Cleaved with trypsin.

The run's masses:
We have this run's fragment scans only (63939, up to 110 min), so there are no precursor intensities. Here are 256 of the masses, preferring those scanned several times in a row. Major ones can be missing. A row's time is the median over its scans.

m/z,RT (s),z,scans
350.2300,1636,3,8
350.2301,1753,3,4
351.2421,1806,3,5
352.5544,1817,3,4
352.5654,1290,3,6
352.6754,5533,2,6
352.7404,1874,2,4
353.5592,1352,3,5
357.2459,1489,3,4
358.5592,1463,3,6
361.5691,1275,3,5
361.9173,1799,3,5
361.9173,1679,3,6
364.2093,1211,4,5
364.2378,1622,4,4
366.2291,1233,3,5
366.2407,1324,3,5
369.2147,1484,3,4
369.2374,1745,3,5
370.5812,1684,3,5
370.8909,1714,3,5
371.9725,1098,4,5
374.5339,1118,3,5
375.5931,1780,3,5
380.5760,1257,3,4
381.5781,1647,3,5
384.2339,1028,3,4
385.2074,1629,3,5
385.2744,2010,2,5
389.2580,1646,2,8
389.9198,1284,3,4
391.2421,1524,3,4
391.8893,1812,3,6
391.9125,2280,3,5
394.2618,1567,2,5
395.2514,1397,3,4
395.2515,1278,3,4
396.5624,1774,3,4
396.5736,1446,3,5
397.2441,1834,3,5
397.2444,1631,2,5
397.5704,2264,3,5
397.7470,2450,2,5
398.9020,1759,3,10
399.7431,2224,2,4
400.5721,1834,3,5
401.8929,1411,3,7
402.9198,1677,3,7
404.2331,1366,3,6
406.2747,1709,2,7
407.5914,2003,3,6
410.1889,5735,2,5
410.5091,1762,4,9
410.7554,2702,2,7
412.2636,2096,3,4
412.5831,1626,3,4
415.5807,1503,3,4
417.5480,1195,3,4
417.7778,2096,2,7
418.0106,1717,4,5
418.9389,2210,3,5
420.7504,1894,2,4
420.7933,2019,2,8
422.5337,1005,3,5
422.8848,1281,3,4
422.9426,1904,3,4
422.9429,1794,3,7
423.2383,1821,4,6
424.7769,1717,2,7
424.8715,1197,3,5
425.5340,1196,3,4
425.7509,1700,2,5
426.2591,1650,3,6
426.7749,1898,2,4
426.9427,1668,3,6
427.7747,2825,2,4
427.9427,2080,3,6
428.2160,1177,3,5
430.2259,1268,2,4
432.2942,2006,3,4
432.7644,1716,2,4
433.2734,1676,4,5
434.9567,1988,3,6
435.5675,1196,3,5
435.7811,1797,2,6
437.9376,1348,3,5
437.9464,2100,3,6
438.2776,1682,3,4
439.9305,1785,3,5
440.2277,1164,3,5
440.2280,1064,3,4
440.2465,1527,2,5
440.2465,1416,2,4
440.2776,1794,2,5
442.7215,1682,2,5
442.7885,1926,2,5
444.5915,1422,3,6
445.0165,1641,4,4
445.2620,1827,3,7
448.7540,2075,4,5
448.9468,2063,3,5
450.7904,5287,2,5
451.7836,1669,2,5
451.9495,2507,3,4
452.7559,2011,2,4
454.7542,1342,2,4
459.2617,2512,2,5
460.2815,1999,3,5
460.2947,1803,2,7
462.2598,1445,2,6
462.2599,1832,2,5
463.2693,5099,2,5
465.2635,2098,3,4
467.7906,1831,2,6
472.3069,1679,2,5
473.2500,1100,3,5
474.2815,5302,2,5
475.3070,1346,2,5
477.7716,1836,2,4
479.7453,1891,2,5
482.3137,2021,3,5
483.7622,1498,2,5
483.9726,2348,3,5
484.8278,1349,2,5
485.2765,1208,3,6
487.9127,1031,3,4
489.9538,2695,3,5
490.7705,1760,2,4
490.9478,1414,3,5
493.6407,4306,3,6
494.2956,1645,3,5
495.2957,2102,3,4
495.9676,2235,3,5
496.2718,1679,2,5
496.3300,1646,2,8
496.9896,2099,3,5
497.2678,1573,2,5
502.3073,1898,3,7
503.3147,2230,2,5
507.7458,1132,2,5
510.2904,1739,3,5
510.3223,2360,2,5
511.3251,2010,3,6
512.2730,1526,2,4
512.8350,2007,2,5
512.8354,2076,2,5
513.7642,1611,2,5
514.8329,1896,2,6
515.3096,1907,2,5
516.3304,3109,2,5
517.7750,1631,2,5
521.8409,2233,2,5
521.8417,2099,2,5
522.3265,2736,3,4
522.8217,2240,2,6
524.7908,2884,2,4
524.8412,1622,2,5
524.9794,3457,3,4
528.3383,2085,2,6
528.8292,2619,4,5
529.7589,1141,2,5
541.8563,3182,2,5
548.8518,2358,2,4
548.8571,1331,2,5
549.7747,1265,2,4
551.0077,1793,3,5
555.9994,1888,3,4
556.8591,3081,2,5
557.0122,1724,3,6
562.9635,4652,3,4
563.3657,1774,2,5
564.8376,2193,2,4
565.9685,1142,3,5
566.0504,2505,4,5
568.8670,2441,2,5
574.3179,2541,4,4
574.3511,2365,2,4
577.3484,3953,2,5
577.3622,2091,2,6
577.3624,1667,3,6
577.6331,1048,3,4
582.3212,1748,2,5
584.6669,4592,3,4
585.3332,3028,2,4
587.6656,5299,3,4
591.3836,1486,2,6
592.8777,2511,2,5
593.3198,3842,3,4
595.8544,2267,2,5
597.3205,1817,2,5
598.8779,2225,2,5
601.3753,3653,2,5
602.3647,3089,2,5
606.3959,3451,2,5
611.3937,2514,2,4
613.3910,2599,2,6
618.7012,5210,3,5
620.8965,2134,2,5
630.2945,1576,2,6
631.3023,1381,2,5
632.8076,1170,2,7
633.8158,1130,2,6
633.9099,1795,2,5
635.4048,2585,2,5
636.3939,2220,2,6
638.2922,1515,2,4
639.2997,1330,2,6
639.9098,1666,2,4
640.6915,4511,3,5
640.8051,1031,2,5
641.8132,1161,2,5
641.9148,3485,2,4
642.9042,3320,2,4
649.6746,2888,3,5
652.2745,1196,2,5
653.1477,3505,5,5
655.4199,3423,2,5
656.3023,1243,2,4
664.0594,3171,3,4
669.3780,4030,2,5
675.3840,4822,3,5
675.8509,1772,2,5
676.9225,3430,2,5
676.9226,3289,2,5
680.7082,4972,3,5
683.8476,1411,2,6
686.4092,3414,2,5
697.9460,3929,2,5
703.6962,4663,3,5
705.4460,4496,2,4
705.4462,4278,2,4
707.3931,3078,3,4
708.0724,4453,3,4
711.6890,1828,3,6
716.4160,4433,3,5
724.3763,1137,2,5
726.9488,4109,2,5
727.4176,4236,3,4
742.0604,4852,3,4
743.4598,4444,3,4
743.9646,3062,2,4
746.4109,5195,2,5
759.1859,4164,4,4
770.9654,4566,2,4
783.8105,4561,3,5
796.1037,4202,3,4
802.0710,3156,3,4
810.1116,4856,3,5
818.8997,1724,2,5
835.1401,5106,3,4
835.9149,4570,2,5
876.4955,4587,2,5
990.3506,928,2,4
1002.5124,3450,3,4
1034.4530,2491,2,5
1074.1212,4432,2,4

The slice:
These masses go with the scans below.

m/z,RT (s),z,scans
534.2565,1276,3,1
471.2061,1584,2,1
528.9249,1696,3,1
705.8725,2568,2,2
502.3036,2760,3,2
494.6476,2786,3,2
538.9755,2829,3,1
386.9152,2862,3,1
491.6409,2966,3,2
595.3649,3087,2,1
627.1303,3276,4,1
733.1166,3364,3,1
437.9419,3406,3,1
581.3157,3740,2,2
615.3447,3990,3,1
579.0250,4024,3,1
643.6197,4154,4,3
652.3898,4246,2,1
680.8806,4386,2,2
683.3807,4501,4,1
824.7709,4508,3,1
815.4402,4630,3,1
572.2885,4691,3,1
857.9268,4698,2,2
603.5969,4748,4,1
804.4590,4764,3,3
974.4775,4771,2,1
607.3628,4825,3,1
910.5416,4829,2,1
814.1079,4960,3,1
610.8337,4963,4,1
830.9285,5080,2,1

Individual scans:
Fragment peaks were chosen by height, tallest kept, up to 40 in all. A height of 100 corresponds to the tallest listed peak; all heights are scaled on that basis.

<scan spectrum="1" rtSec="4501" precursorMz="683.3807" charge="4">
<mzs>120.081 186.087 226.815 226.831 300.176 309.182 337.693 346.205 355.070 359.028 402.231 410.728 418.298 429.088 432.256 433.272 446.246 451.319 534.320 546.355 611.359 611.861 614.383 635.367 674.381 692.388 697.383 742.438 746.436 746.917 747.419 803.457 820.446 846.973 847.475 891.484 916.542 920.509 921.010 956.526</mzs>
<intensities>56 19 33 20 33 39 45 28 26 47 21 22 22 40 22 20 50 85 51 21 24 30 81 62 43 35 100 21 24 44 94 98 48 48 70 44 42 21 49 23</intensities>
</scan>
Match: [+304.2071]-AGTTGQAFSLVGDK[+304.2071]DIESLGR (almost certain)
Assignments: 697.38 [y10^2] | 803.46 [y12^2] | 847.48 [y13^2 13C] | 635.37 [b4] | 120.08 [imm. F] | 534.32 [b3] | 446.25 [y9^3] | 820.45 [b6] | 846.97 [y13^2] | 337.69 [y6^2] | 746.92 [y11^2] | 891.48 [b7] | 674.38 [y6] | 692.39 [b5] | 611.86 [y8^2 13C] | 611.36 [y8^2] | 432.26 [y4] | 920.51 [y14^2] | 433.27 [b2] | 186.09 [internal GQ]

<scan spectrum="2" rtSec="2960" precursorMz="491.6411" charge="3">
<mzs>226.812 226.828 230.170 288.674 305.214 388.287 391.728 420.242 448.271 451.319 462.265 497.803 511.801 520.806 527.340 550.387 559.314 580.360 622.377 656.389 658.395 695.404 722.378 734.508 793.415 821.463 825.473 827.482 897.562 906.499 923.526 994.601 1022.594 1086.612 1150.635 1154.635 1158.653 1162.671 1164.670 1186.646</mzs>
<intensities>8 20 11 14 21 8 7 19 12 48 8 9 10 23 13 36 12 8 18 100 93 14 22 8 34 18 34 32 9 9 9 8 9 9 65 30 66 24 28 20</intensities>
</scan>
Match: [+304.2071]-DRYAIVK[+304.2071] (almost certain)
Assignments: 451.32 [y1] | 550.39 [y2] | 793.42 [b4-NH3] | 722.38 [b3-NH3] | 305.21 [tag ion] | 420.24 [b1] | 288.67 [b2^2] | 527.34 [y6^2] | 559.31 [b2-NH3] | 511.80 [b6^2] | 1022.59 [b6] | 923.53 [b5] | 906.50 [b5-NH3] | 994.60 [a6] | 462.27 [b5^2] | 734.51 [y4]

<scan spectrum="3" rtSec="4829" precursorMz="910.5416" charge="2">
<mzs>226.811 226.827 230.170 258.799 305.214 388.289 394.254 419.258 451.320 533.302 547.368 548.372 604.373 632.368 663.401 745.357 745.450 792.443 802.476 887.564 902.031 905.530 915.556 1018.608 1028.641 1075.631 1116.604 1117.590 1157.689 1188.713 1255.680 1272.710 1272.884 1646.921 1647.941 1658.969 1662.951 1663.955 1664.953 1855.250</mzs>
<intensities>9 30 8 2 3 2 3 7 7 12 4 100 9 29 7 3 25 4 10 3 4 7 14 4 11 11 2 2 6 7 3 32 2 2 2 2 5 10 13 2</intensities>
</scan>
Match: [+304.2071]-NNVIGLLEDPK[+304.2071] (almost certain)
Assignments: 548.37 [y2] | 1272.71 [b9] | 632.37 [b3] | 745.45 [b4] | 915.56 [b6] | 533.30 [b2] | 1028.64 [b7] | 1075.63 [y7] | 802.48 [b5] | 604.37 [a3] | 451.32 [y1] | 663.40 [y3] | 905.53 [y5] | 419.26 [b1] | 1188.71 [y8] | 1157.69 [b8] | 792.44 [y4] | 1018.61 [y6] | 902.03 [p-NH3^2] | 1255.68 [b9-NH3] | 305.21 [tag ion] | 887.56 [a6]

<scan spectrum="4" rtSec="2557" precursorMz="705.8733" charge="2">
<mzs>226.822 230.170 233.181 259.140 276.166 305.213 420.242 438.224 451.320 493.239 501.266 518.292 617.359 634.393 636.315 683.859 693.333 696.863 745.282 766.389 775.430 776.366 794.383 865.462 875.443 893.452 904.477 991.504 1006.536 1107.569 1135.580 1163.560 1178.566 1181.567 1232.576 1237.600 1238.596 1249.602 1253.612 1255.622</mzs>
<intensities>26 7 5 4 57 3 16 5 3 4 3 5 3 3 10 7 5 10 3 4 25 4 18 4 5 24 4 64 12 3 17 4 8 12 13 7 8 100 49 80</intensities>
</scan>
Match: [+304.2071]-DSEGTVLETR (almost certain)
Assignments: 991.50 [y9] | 276.17 [y2] | 775.43 [y7] | 893.45 [b6] | 794.38 [b5] | 1135.58 [b8] | 420.24 [b1] | 1006.54 [b7] | 696.86 [p-H2O^2] | 636.32 [b3] | 693.33 [b4] | 875.44 [b6-H2O] | 518.29 [y4] | 865.46 [a6] | 259.14 [y2-NH3] | 904.48 [y8] | 766.39 [a5] | 501.27 [y4-NH3] | 617.36 [y5] | 305.21 [tag ion]

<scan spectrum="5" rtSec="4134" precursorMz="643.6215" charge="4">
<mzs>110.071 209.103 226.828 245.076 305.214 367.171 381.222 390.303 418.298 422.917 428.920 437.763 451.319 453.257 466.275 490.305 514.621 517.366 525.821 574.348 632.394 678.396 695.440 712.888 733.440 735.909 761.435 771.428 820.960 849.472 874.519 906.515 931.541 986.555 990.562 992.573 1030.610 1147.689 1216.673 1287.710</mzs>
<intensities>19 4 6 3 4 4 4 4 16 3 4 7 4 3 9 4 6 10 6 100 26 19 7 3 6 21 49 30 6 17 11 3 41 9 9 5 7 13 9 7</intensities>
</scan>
Match: [+304.2071]-IVDELGVADAHPAGARPFK[+304.2071] (almost certain)
Assignments: 574.35 [y8^2] | 761.44 [b4] | 931.54 [b6] | 771.43 [y12^2] | 632.39 [b3] | 735.91 [y11^2] | 678.40 [y10^2] | 110.07 [imm. H] | 849.47 [y14^2] | 418.30 [b1] | 1147.69 [y8] | 874.52 [b5] | 517.37 [b2] | 1216.67 [b9] | 1287.71 [b10] | 695.44 [y3] | 1030.61 [b7] | 820.96 [y13^2] | 733.44 [a4] | 514.62 [y12^3] | 525.82 [y7^2] | 451.32 [y1] | 209.10 [internal AH] | 428.92 [y9^3] | 390.30 [a1] | 305.21 [tag ion] | 490.31 [y6^2] | 245.08 [internal DE] | 453.26 [internal PAGAR] | 712.89 [b11^2]

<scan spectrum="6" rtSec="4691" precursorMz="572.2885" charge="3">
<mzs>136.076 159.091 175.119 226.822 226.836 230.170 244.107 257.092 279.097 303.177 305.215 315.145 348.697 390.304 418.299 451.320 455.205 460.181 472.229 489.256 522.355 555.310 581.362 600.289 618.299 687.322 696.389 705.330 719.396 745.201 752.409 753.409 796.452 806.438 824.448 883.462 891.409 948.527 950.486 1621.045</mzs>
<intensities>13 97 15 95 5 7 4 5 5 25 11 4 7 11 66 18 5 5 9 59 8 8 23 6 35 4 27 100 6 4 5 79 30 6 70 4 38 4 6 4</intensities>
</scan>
Match: [+304.2071]-LYDGAWSEWGAR (almost certain)
Assignments: 705.33 [y6] | 159.09 [imm. W] | 753.41 [b4] | 824.45 [b5] | 418.30 [b1] | 489.26 [y4] | 891.41 [y7] | 618.30 [y5] | 796.45 [a5] | 696.39 [b3] | 303.18 [y3] | 581.36 [b2] | 175.12 [y1] | 136.08 [imm. Y] | 390.30 [a1] | 305.22 [tag ion] | 472.23 [y4-NH3] | 806.44 [b5-H2O] | 600.29 [y5-H2O] | 460.18 [internal SEWG] | 279.10 [internal YD] | 315.15 [internal GAW] | 244.11 [internal WG] | 687.32 [y6-H2O]

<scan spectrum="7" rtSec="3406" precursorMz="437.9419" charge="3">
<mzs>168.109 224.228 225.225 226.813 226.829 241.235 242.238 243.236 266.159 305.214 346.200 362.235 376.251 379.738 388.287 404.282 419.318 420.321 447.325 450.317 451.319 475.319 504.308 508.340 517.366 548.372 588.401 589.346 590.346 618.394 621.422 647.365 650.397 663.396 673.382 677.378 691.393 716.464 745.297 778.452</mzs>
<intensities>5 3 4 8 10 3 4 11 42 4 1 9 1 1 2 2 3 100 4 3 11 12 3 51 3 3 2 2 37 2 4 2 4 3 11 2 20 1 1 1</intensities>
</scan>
Match: [+304.2071]-GIDTLGK[+304.2071] (almost certain)
Assignments: 508.34 [y2] | 590.35 [b3] | 691.39 [b4] | 475.32 [b2] | 451.32 [y1] | 673.38 [b4-H2O] | 362.24 [b1] | 447.33 [a2] | 305.21 [tag ion] | 621.42 [y3] | 663.40 [a4]

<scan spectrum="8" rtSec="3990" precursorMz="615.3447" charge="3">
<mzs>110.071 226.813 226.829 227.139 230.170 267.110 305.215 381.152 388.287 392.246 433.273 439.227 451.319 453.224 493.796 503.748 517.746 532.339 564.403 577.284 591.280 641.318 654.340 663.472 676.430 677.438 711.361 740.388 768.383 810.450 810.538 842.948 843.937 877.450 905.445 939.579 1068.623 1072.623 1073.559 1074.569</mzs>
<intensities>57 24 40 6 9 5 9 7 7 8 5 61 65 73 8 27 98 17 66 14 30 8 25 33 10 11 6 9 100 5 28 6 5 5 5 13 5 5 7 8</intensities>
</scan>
Match: [+304.2071]-SFDGGHEFVLK[+304.2071] (almost certain)
Assignments: 768.38 [b5] | 517.75 [b7^2] | 453.22 [b6^2] | 564.40 [y2] | 451.32 [y1] | 110.07 [imm. H] | 663.47 [y3] | 591.28 [b8^2] | 810.54 [y4] | 654.34 [b3] | 939.58 [y5] | 305.22 [tag ion] | 740.39 [a5] | 392.25 [b1] | 381.15 [internal GGHE] | 711.36 [b4] | 905.45 [b6] | 877.45 [a6] | 267.11 [internal HE]

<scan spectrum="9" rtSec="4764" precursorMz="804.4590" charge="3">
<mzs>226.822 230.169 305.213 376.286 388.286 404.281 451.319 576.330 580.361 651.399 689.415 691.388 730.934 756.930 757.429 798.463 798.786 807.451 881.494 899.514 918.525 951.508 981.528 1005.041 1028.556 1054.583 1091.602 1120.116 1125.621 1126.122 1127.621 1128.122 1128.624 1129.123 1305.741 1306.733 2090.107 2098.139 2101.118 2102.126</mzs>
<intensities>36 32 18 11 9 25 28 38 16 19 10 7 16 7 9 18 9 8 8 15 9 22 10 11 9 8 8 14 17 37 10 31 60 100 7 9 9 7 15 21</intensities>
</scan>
Match: [+304.2071]-VGDLFDK[+304.2071]ETFAEK[+304.2071] (almost certain)
Assignments: 576.33 [b3] | 451.32 [y1] | 404.28 [b1] | 951.51 [b6] | 651.40 [y3] | 305.21 [tag ion] | 798.46 [y4] | 580.36 [y2] | 730.93 [y7^2] | 899.51 [y5] | 376.29 [a1] | 689.42 [b4] | 918.53 [y10^2] | 757.43 [b8^2 13C] | 798.79 [p-NH3^3] | 1028.56 [y6] | 807.45 [b9^2] | 756.93 [b8^2]

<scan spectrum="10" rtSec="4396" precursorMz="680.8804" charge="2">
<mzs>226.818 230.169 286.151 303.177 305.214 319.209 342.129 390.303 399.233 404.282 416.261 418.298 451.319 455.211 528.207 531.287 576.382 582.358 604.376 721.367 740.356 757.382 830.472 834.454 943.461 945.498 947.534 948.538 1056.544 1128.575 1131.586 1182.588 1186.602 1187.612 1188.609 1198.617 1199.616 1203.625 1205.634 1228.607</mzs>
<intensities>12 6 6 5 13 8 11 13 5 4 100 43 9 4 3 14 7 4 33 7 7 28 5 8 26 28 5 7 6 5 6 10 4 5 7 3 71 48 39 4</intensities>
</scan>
Match: [+304.2071]-LWPEDIGAR (almost certain)
Assignments: 416.26 [y4] | 418.30 [b1] | 604.38 [b2] | 945.50 [b5] | 757.38 [y7] | 943.46 [y8] | 531.29 [y5] | 390.30 [a1] | 305.21 [tag ion] | 342.13 [internal PED] | 740.36 [y7-NH3] | 576.38 [a2] | 286.15 [y3-NH3] | 303.18 [y3] | 399.23 [y4-NH3] | 830.47 [b4] | 455.21 [internal PEDI] | 528.21 [internal WPED]

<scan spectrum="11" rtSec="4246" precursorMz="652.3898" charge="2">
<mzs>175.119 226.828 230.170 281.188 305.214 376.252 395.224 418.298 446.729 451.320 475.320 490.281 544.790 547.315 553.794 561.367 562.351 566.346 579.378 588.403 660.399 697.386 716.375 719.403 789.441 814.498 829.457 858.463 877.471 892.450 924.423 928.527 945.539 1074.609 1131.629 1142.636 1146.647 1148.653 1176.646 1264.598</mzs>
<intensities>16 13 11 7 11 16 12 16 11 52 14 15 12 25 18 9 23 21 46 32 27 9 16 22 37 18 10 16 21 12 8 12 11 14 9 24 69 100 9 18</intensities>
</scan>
Match: [+304.2071]-AVLPEMIAR (almost certain)
Assignments: 588.40 [b3] | 814.50 [b5] | 175.12 [y1] | 716.38 [y6] | 376.25 [b1] | 490.28 [y4] | 475.32 [b2] | 928.53 [y8] | 305.21 [tag ion] | 945.54 [b6] | 829.46 [y7]

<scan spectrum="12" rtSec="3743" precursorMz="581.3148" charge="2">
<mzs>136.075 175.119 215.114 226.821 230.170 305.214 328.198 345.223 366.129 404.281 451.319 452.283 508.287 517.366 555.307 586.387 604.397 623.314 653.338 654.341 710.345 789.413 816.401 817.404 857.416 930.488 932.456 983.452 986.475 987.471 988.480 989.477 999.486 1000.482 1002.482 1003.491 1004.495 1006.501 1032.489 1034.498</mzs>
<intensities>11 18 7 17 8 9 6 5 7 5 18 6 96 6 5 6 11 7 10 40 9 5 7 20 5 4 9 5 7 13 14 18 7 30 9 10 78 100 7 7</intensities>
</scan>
Match: [+304.2071]-FSDYLGR (almost certain)
Assignments: 508.29 [y4] | 654.34 [b3] | 817.40 [b4] | 175.12 [y1] | 136.08 [imm. Y] | 710.35 [y6] | 305.21 [tag ion] | 215.11 [y2-NH3] | 366.13 [internal SDY] | 623.31 [y5] | 452.28 [b1] | 328.20 [y3-NH3] | 345.22 [y3] | 789.41 [a4] | 930.49 [b5]

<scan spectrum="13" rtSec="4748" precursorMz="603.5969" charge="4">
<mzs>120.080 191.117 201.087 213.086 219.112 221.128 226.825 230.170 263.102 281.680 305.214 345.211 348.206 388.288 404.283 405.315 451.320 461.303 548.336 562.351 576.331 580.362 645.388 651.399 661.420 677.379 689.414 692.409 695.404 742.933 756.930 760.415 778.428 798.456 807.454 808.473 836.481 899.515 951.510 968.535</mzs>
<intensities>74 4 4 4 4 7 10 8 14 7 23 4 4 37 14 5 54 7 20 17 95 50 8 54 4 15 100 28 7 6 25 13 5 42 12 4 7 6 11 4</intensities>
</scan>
The same neutral mass as scan 9, in a different charge state and at about the same time. Shared peaks include scan 9's b4, b6, b8^2, b9^2, y1, y2, y3 and y5.
Match: [+304.2071]-VGDLFDK[+304.2071]ETFAEK[+304.2071] (almost certain)
Assignments: 689.41 [b4] | 576.33 [b3] | 120.08 [imm. F] | 651.40 [y3] | 451.32 [y1] | 580.36 [y2] | 692.41 [b7^2] | 756.93 [b8^2] | 305.21 [tag ion] | 548.34 [a3] | 562.35 [y2-H2O] | 677.38 [internal DK[+304.2071]E] | 404.28 [b1] | 263.10 [internal FD] | 807.45 [b9^2] | 951.51 [b6] | 836.48 [b5] | 461.30 [b2] | 281.68 [y2-H2O^2] | 695.40 [internal FDK[+304.2071]] | 899.52 [y5] | 778.43 [internal DK[+304.2071]ET] | 191.12 [internal FA-CO] | 219.11 [internal FA] | 661.42 [a4] | 201.09 [internal AE]

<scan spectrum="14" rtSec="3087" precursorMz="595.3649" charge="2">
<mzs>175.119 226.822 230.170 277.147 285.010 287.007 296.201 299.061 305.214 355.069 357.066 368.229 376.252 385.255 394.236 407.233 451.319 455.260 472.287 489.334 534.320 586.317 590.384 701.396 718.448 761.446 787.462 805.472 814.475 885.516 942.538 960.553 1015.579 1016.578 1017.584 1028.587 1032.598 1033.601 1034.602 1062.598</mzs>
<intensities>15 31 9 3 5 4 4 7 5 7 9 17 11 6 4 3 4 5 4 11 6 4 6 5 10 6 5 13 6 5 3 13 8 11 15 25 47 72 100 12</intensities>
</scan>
Match: [+304.2071]-ALTQSPLR (almost certain)
Assignments: 368.23 [y3-NH3] | 175.12 [y1] | 805.47 [b5] | 489.33 [b2] | 376.25 [b1] | 718.45 [b4] | 590.38 [b3] | 385.26 [y3] | 814.48 [y7] | 701.40 [y6] | 305.21 [tag ion] | 455.26 [y4-NH3] | 787.46 [b5-H2O] | 472.29 [y4]

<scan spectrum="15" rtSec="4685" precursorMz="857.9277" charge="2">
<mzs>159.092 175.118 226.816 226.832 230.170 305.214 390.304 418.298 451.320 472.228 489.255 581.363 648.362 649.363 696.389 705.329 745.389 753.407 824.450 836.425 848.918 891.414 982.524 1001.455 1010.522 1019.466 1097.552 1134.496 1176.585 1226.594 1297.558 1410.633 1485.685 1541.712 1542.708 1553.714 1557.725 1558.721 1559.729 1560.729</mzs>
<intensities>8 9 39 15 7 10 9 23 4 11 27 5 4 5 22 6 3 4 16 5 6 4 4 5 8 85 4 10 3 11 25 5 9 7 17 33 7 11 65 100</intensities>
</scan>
The same neutral mass as scan 6, at another charge and at about the same time. The peaks in common include scan 6's b2, b3, b4, b5, y1, y4, y6 and y7.
Match: [+304.2071]-LYDGAWSEWGAR (almost certain)
Assignments: 1019.47 [y9] | 489.26 [y4] | 1297.56 [y11] | 418.30 [b1] | 696.39 [b3] | 824.45 [b5] | 1226.59 [b8] | 472.23 [y4-NH3] | 1134.50 [y10] | 305.21 [tag ion] | 175.12 [y1] | 390.30 [a1] | 159.09 [imm. W] | 1010.52 [b6] | 848.92 [p-H2O^2] | 705.33 [y6] | 581.36 [b2] | 1001.46 [y9-H2O] | 891.41 [y7] | 1097.55 [b7] | 982.52 [a6] | 753.41 [b4]

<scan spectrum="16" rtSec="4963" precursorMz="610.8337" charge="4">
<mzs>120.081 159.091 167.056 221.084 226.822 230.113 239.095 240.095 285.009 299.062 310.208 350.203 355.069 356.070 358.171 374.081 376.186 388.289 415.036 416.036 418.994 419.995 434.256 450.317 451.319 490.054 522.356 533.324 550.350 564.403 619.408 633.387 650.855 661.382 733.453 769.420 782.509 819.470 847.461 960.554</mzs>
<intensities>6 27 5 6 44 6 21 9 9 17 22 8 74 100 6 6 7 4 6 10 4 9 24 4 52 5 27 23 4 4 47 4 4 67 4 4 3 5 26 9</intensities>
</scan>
Match: [+304.2071]-EVQWLTQQFENNPAK[+304.2071] (almost certain)
Assignments: 661.38 [b3] | 451.32 [y1] | 619.41 [y3] | 159.09 [imm. W] | 522.36 [y2] | 847.46 [b4] | 434.26 [b1] | 533.32 [b2] | 310.21 [y3^2] | 120.08 [imm. F] | 230.11 [internal TQ] | 358.17 [internal TQQ] | 819.47 [a4] | 633.39 [a3] | 733.45 [y4]

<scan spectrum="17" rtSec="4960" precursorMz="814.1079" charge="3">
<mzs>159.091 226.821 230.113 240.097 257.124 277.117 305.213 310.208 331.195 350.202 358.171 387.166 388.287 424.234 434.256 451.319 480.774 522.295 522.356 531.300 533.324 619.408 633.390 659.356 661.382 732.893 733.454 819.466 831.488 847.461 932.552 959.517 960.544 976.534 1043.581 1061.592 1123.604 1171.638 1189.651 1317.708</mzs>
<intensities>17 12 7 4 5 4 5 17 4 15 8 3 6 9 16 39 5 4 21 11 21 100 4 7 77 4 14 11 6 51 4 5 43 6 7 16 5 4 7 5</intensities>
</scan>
The same neutral mass as scan 16, at another charge and at about the same time. The peaks in common include scan 16's b2, b3, b4, y1, y2, y3, y3^2 and y4.
Match: [+304.2071]-EVQWLTQQFENNPAK[+304.2071] (almost certain)
Assignments: 619.41 [y3] | 661.38 [b3] | 847.46 [b4] | 960.54 [b5] | 451.32 [y1] | 522.36 [y2] | 533.32 [b2] | 159.09 [imm. W] | 310.21 [y3^2] | 1061.59 [b6] | 434.26 [b1] | 733.45 [y4] | 819.47 [a4] | 358.17 [internal TQQ] | 230.11 [internal TQ] | 1043.58 [b6-H2O] | 1189.65 [b7] | 976.53 [y6] | 257.12 [internal QQ] | 1317.71 [b8] | 1123.60 [y7] | 305.21 [tag ion] | 959.52 [y6-NH3] | 633.39 [a3] | 1171.64 [b7-H2O] | 932.55 [a5] | 277.12 [internal FE]

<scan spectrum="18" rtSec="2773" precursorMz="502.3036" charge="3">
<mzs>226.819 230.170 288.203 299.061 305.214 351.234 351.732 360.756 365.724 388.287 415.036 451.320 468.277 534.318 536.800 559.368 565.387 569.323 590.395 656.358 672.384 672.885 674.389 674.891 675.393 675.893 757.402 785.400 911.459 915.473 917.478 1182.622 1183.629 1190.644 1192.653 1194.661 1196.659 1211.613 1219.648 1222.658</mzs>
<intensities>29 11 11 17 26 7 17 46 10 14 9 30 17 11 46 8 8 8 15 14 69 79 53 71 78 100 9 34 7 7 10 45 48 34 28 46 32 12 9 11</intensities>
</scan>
Match: [+304.2071]-YTSELRK[+304.2071] (highly likely)
Assignments: 360.76 [y3^2] | 785.40 [b4] | 451.32 [y1] | 305.21 [tag ion] | 468.28 [b1] | 590.40 [y2-NH3] | 656.36 [b3] | 757.40 [a4] | 569.32 [b2]

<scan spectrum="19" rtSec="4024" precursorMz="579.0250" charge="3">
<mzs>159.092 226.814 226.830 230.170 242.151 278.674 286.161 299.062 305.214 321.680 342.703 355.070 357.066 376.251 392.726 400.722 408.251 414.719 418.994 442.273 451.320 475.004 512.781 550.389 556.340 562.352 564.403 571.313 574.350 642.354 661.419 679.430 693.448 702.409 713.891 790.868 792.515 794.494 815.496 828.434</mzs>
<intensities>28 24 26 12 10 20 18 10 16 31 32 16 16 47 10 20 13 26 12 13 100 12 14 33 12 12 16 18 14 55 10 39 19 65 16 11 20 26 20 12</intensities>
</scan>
Match: [+304.2071]-APTQLQIEVK[+304.2071] (almost certain)
Assignments: 451.32 [y1] | 702.41 [b4] | 376.25 [b1] | 679.43 [y3] | 550.39 [y2] | 815.50 [b5] | 792.52 [y4] | 305.21 [tag ion] | 574.35 [b3] | 556.34 [b3-H2O] | 661.42 [y3-H2O]

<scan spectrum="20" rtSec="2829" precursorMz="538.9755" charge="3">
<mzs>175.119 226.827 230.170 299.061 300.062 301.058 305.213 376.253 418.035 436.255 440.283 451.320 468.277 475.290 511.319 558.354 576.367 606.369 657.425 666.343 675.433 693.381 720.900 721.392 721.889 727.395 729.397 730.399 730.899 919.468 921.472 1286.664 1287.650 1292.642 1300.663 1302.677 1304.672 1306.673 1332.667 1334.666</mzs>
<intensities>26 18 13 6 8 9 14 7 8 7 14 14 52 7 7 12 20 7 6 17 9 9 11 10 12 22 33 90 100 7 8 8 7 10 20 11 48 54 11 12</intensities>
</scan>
Match: [+304.2071]-MTELK[+304.2071]NDR (highly likely)
Assignments: 175.12 [y1] | 666.34 [b3] | 305.21 [tag ion] | 720.90 [b7^2] | 475.29 [y5^2] | 606.37 [b5^2] | 436.26 [b1]

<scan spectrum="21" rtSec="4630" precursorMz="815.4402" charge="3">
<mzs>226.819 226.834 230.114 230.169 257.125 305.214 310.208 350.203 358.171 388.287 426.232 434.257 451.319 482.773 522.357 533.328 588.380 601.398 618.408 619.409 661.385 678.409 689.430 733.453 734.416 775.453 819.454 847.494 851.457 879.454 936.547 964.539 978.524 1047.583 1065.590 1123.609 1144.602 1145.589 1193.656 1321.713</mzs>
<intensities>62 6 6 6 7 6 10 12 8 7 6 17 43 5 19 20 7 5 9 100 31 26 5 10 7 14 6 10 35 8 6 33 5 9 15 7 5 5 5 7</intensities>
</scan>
Compared with scan 16, the neutral mass is about 3.99 Da heavier. Shared peaks include scan 16's b1, b2, b3, y1, y2, y3, y3^2 and y4. Moved by the same mass: scan 16's b4 to 851.46.
Match: [+304.2071]-EVQW[+3.9949]LTQQFENNPAK[+304.2071] (highly likely)
Assignments: 619.41 [y3] | 451.32 [y1] | 851.46 [b4] | 964.54 [b5] | 661.39 [b3] | 533.33 [b2] | 522.36 [y2] | 434.26 [b1] | 1065.59 [b6] | 310.21 [y3^2] | 847.49 [y5] | 733.45 [y4] | 1047.58 [b6-H2O] | 358.17 [internal TQQ] | 257.13 [internal QQ] | 1123.61 [y7] | 1321.71 [b8] | 305.21 [tag ion] | 936.55 [a5] | 230.11 [internal TQ] | 1193.66 [b7] | 601.40 [y3-H2O]

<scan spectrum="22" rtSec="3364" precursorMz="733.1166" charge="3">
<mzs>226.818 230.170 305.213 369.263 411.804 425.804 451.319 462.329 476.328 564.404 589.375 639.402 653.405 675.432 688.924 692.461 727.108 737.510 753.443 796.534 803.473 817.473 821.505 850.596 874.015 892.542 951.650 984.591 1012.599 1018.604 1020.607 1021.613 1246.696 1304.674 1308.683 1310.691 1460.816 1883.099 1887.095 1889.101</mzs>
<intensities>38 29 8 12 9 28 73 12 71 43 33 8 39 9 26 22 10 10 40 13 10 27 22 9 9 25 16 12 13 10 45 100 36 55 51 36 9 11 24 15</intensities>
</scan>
Match: [+304.2071]-K[+304.2071]LTPEQAEQIK[+304.2071] (almost certain)
Assignments: 451.32 [y1] | 476.33 [b3^2] | 1020.61 [y6] | 564.40 [y2] | 753.44 [b8^2] | 653.41 [b6^2] | 1246.70 [y8] | 589.38 [b5^2] | 425.80 [b2^2] | 817.47 [b9^2] | 688.92 [b7^2] | 892.54 [y5] | 692.46 [y3] | 821.51 [y4] | 951.65 [b3] | 369.26 [b1^2] | 737.51 [b1] | 727.11 [p-H2O^3] | 675.43 [y3-NH3] | 850.60 [b2] | 874.02 [b10^2] | 1460.82 [y10] | 305.21 [tag ion]

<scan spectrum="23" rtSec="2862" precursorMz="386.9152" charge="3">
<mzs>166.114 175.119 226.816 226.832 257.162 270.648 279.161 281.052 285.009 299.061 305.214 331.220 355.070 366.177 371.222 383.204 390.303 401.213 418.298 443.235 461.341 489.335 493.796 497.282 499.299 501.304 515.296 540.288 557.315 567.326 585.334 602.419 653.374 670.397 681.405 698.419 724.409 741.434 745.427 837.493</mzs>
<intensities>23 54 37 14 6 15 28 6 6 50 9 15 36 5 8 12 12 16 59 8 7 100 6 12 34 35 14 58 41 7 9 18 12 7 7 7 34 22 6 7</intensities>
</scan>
Match: [+304.2071]-LALPERR (highly likely)
Assignments: 489.34 [b2] | 418.30 [b1] | 540.29 [y4-NH3] | 175.12 [y1] | 557.32 [y4] | 724.41 [y6-NH3] | 279.16 [y4^2] | 166.11 [y2^2] | 741.43 [y6] | 602.42 [b3] | 331.22 [y2] | 270.65 [y4-NH3^2] | 653.37 [y5-NH3] | 390.30 [a1] | 383.20 [internal PER] | 305.21 [tag ion] | 371.22 [y6^2] | 443.24 [y3-NH3] | 670.40 [y5] | 461.34 [a2]

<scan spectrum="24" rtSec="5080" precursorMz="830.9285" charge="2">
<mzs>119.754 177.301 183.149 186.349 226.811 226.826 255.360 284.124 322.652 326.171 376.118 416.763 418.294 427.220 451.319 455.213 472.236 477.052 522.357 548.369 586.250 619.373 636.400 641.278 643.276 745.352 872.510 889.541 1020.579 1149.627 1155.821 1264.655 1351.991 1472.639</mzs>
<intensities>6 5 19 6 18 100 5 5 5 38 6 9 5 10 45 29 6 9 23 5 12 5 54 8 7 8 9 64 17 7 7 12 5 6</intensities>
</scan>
Match: none found

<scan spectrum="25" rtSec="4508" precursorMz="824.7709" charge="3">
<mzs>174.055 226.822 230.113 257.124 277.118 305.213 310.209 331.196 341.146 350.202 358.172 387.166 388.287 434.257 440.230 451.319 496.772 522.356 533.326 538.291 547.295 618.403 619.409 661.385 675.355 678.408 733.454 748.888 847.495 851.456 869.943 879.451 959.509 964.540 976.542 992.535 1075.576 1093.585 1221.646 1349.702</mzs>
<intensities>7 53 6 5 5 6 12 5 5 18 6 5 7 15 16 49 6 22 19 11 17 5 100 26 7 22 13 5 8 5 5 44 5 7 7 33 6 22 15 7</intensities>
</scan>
Against scan 16, the neutral mass is about 31.99 Da heavier. The peaks in common include that scan's b1, b2, b3, y1, y2, y3, y3^2 and y4. Shifted by that mass: that scan's b4 to 879.45.
Match: [+304.2071]-EVQW[+31.9898]LTQQFENNPAK[+304.2071] (highly likely)
Assignments: 619.41 [y3] | 451.32 [y1] | 879.45 [b4] | 992.54 [b5] | 661.39 [b3] | 522.36 [y2] | 1093.59 [b6] | 533.33 [b2] | 434.26 [b1] | 1221.65 [b7] | 733.45 [y4] | 310.21 [y3^2] | 847.50 [y5] | 976.54 [y6] | 1349.70 [b8] | 964.54 [a5] | 305.21 [tag ion] | 1075.58 [b6-H2O] | 230.11 [internal TQ] | 358.17 [internal TQQ] | 277.12 [internal FE] | 257.12 [internal QQ] | 851.46 [a4] | 959.51 [y6-NH3]

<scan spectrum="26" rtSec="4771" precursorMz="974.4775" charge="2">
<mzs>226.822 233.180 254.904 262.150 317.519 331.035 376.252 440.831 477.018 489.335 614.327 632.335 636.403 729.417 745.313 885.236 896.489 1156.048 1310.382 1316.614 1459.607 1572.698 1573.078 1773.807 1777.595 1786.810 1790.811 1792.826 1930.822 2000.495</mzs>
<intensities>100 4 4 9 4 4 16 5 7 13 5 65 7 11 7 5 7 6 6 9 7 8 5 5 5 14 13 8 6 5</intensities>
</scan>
Match: [+304.2071]-ALFMEMSSN[+0.9840]GIAESR (almost certain)
Assignments: 632.34 [y6] | 376.25 [b1] | 489.34 [b2] | 262.15 [y2] | 1316.61 [b9] | 1572.70 [y14] | 636.40 [b3] | 896.49 [b5] | 1459.61 [y13] | 614.33 [y6-H2O]

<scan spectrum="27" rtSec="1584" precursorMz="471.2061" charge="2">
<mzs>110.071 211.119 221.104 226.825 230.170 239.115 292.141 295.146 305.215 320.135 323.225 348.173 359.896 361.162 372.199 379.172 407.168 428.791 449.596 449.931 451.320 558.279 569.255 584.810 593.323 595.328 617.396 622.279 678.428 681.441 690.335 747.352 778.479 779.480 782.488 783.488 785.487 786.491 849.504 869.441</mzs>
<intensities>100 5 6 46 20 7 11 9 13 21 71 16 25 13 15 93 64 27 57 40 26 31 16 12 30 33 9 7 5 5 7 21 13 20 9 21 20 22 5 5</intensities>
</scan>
Match: none found

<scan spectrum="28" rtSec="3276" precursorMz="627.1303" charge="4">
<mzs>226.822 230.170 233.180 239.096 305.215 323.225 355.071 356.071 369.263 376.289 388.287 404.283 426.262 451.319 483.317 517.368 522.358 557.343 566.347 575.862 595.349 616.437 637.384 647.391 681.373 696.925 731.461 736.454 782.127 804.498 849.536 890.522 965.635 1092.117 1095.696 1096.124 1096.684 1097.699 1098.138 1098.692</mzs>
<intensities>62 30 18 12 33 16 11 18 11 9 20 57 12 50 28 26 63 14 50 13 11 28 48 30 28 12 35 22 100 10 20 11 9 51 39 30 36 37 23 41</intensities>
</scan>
Match: [+304.2071]-K[+304.2071]IDNALEK[+304.2071]N[+0.9840]DK[+304.2071] (almost certain)
Assignments: 451.32 [y1] | 566.35 [y2] | 305.22 [tag ion] | 647.39 [b9^3] | 483.32 [b3^2] | 681.37 [y3] | 557.34 [y4^2] | 575.86 [b5^2] | 696.93 [b7^2] | 369.26 [b1^2] | 965.64 [b3]

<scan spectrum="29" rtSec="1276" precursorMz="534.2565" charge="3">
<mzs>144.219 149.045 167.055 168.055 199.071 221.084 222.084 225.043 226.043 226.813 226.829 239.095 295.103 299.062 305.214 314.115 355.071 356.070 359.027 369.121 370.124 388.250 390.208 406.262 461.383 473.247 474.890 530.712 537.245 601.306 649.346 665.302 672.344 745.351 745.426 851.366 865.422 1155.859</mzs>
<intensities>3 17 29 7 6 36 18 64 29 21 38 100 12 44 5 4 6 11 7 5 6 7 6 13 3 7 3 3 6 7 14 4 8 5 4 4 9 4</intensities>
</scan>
Match: [+304.2071]-TQDTDAQM[+15.9949]QSR (highly likely)
Assignments: 649.35 [b3] | 406.26 [b1] | 865.42 [b5] | 672.34 [y6-CH4SO] | 601.31 [y5-CH4SO] | 473.25 [y4-CH4SO] | 390.21 [y3] | 537.25 [y4] | 305.21 [tag ion] | 665.30 [y5] | 851.37 [y7]

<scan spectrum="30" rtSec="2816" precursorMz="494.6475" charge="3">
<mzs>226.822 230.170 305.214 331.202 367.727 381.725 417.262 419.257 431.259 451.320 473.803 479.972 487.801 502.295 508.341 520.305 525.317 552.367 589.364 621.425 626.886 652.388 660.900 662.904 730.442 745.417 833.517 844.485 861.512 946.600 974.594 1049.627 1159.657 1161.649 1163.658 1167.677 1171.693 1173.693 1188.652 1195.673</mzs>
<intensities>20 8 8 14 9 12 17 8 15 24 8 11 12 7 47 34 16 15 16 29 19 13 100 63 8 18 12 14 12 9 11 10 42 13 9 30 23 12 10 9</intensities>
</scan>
Match: [+304.2071]-RAETVLGK[+304.2071] (almost certain)
Assignments: 508.34 [y2] | 621.43 [y3] | 451.32 [y1] | 745.42 [b4-NH3] | 431.26 [b5^2] | 844.49 [b5-NH3] | 331.20 [b3^2] | 487.80 [b6^2] | 861.51 [b5] | 381.73 [b4^2] | 833.52 [a5] | 974.59 [b6] | 946.60 [a6] | 305.21 [tag ion]

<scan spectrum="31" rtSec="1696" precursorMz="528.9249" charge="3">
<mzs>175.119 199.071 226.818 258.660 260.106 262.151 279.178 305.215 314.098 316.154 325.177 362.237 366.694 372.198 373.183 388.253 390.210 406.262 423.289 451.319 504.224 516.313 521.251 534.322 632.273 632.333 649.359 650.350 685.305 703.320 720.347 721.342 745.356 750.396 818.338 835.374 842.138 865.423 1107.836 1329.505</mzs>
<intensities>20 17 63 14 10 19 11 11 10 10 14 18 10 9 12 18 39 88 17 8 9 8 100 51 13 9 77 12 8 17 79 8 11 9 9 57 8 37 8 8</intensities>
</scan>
Relative to scan 29, the neutral mass is about 15.99 Da lighter. Recurring here: that scan's b1, b5 and y3. Moved by the same mass: scan 29's y4 to 521.25, y7 to 835.37.
Match: [+304.2071]-TQDTDAQMQSR (almost certain)
Assignments: 521.25 [y4] | 406.26 [b1] | 720.35 [y6] | 835.37 [y7] | 534.32 [b2] | 390.21 [y3] | 865.42 [b5] | 175.12 [y1] | 262.15 [y2] | 703.32 [y6-NH3] | 373.18 [y3-NH3] | 305.22 [tag ion] | 316.15 [y5-H2O^2] | 260.11 [internal QM] | 372.20 [y3-H2O] | 504.22 [y4-NH3] | 750.40 [b4] | 516.31 [b2-H2O]

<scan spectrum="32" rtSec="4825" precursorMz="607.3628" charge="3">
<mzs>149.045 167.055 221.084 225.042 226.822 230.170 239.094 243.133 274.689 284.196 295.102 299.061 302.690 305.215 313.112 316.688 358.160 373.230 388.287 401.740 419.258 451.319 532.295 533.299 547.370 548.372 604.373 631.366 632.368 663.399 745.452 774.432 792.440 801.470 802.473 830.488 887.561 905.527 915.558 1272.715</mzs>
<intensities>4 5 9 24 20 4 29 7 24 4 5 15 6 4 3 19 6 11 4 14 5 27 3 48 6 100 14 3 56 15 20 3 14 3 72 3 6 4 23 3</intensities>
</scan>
Same neutral mass as scan 3, at another charge and at about the same time. Shared peaks include that scan's b5, b6, b9, y1, y2, y3, y4 and y5.
Match: [+304.2071]-NNVIGLLEDPK[+304.2071] (almost certain)
Assignments: 548.37 [y2] | 802.47 [b5] | 632.37 [b3] | 533.30 [b2] | 451.32 [y1] | 274.69 [y2^2] | 915.56 [b6] | 745.45 [b4] | 663.40 [y3] | 604.37 [a3] | 792.44 [y4] | 243.13 [internal LE] | 358.16 [internal LED] | 887.56 [a6] | 419.26 [b1] | 305.22 [tag ion] | 905.53 [y5] | 284.20 [internal IGL] | 774.43 [y4-H2O] | 1272.72 [b9]

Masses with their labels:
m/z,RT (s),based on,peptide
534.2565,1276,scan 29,[+304.2071]-TQDTDAQM[+15.9949]QSR
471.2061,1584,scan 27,no label
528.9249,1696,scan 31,[+304.2071]-TQDTDAQMQSR
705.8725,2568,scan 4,[+304.2071]-DSEGTVLETR
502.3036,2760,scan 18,[+304.2071]-YTSELRK[+304.2071]
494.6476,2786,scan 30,[+304.2071]-RAETVLGK[+304.2071]
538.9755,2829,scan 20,[+304.2071]-MTELK[+304.2071]NDR
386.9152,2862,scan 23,[+304.2071]-LALPERR
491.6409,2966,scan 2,[+304.2071]-DRYAIVK[+304.2071]
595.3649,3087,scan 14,[+304.2071]-ALTQSPLR
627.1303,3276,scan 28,[+304.2071]-K[+304.2071]IDNALEK[+304.2071]N[+0.9840]DK[+304.2071]
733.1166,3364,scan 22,[+304.2071]-K[+304.2071]LTPEQAEQIK[+304.2071]
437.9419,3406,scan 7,[+304.2071]-GIDTLGK[+304.2071]
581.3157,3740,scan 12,[+304.2071]-FSDYLGR
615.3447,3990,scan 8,[+304.2071]-SFDGGHEFVLK[+304.2071]
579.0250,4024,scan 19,[+304.2071]-APTQLQIEVK[+304.2071]
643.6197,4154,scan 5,[+304.2071]-IVDELGVADAHPAGARPFK[+304.2071]
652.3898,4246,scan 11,[+304.2071]-AVLPEMIAR
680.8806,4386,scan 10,[+304.2071]-LWPEDIGAR
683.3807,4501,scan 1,[+304.2071]-AGTTGQAFSLVGDK[+304.2071]DIESLGR
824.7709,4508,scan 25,[+304.2071]-EVQW[+31.9898]LTQQFENNPAK[+304.2071]
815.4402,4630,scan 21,[+304.2071]-EVQW[+3.9949]LTQQFENNPAK[+304.2071]
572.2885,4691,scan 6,[+304.2071]-LYDGAWSEWGAR
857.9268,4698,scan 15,[+304.2071]-LYDGAWSEWGAR
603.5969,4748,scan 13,[+304.2071]-VGDLFDK[+304.2071]ETFAEK[+304.2071]
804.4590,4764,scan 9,[+304.2071]-VGDLFDK[+304.2071]ETFAEK[+304.2071]
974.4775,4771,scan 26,[+304.2071]-ALFMEMSSN[+0.9840]GIAESR
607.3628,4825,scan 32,[+304.2071]-NNVIGLLEDPK[+304.2071]
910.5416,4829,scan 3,[+304.2071]-NNVIGLLEDPK[+304.2071]
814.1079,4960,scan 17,[+304.2071]-EVQWLTQQFENNPAK[+304.2071]
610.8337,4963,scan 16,[+304.2071]-EVQWLTQQFENNPAK[+304.2071]
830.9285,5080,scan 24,no label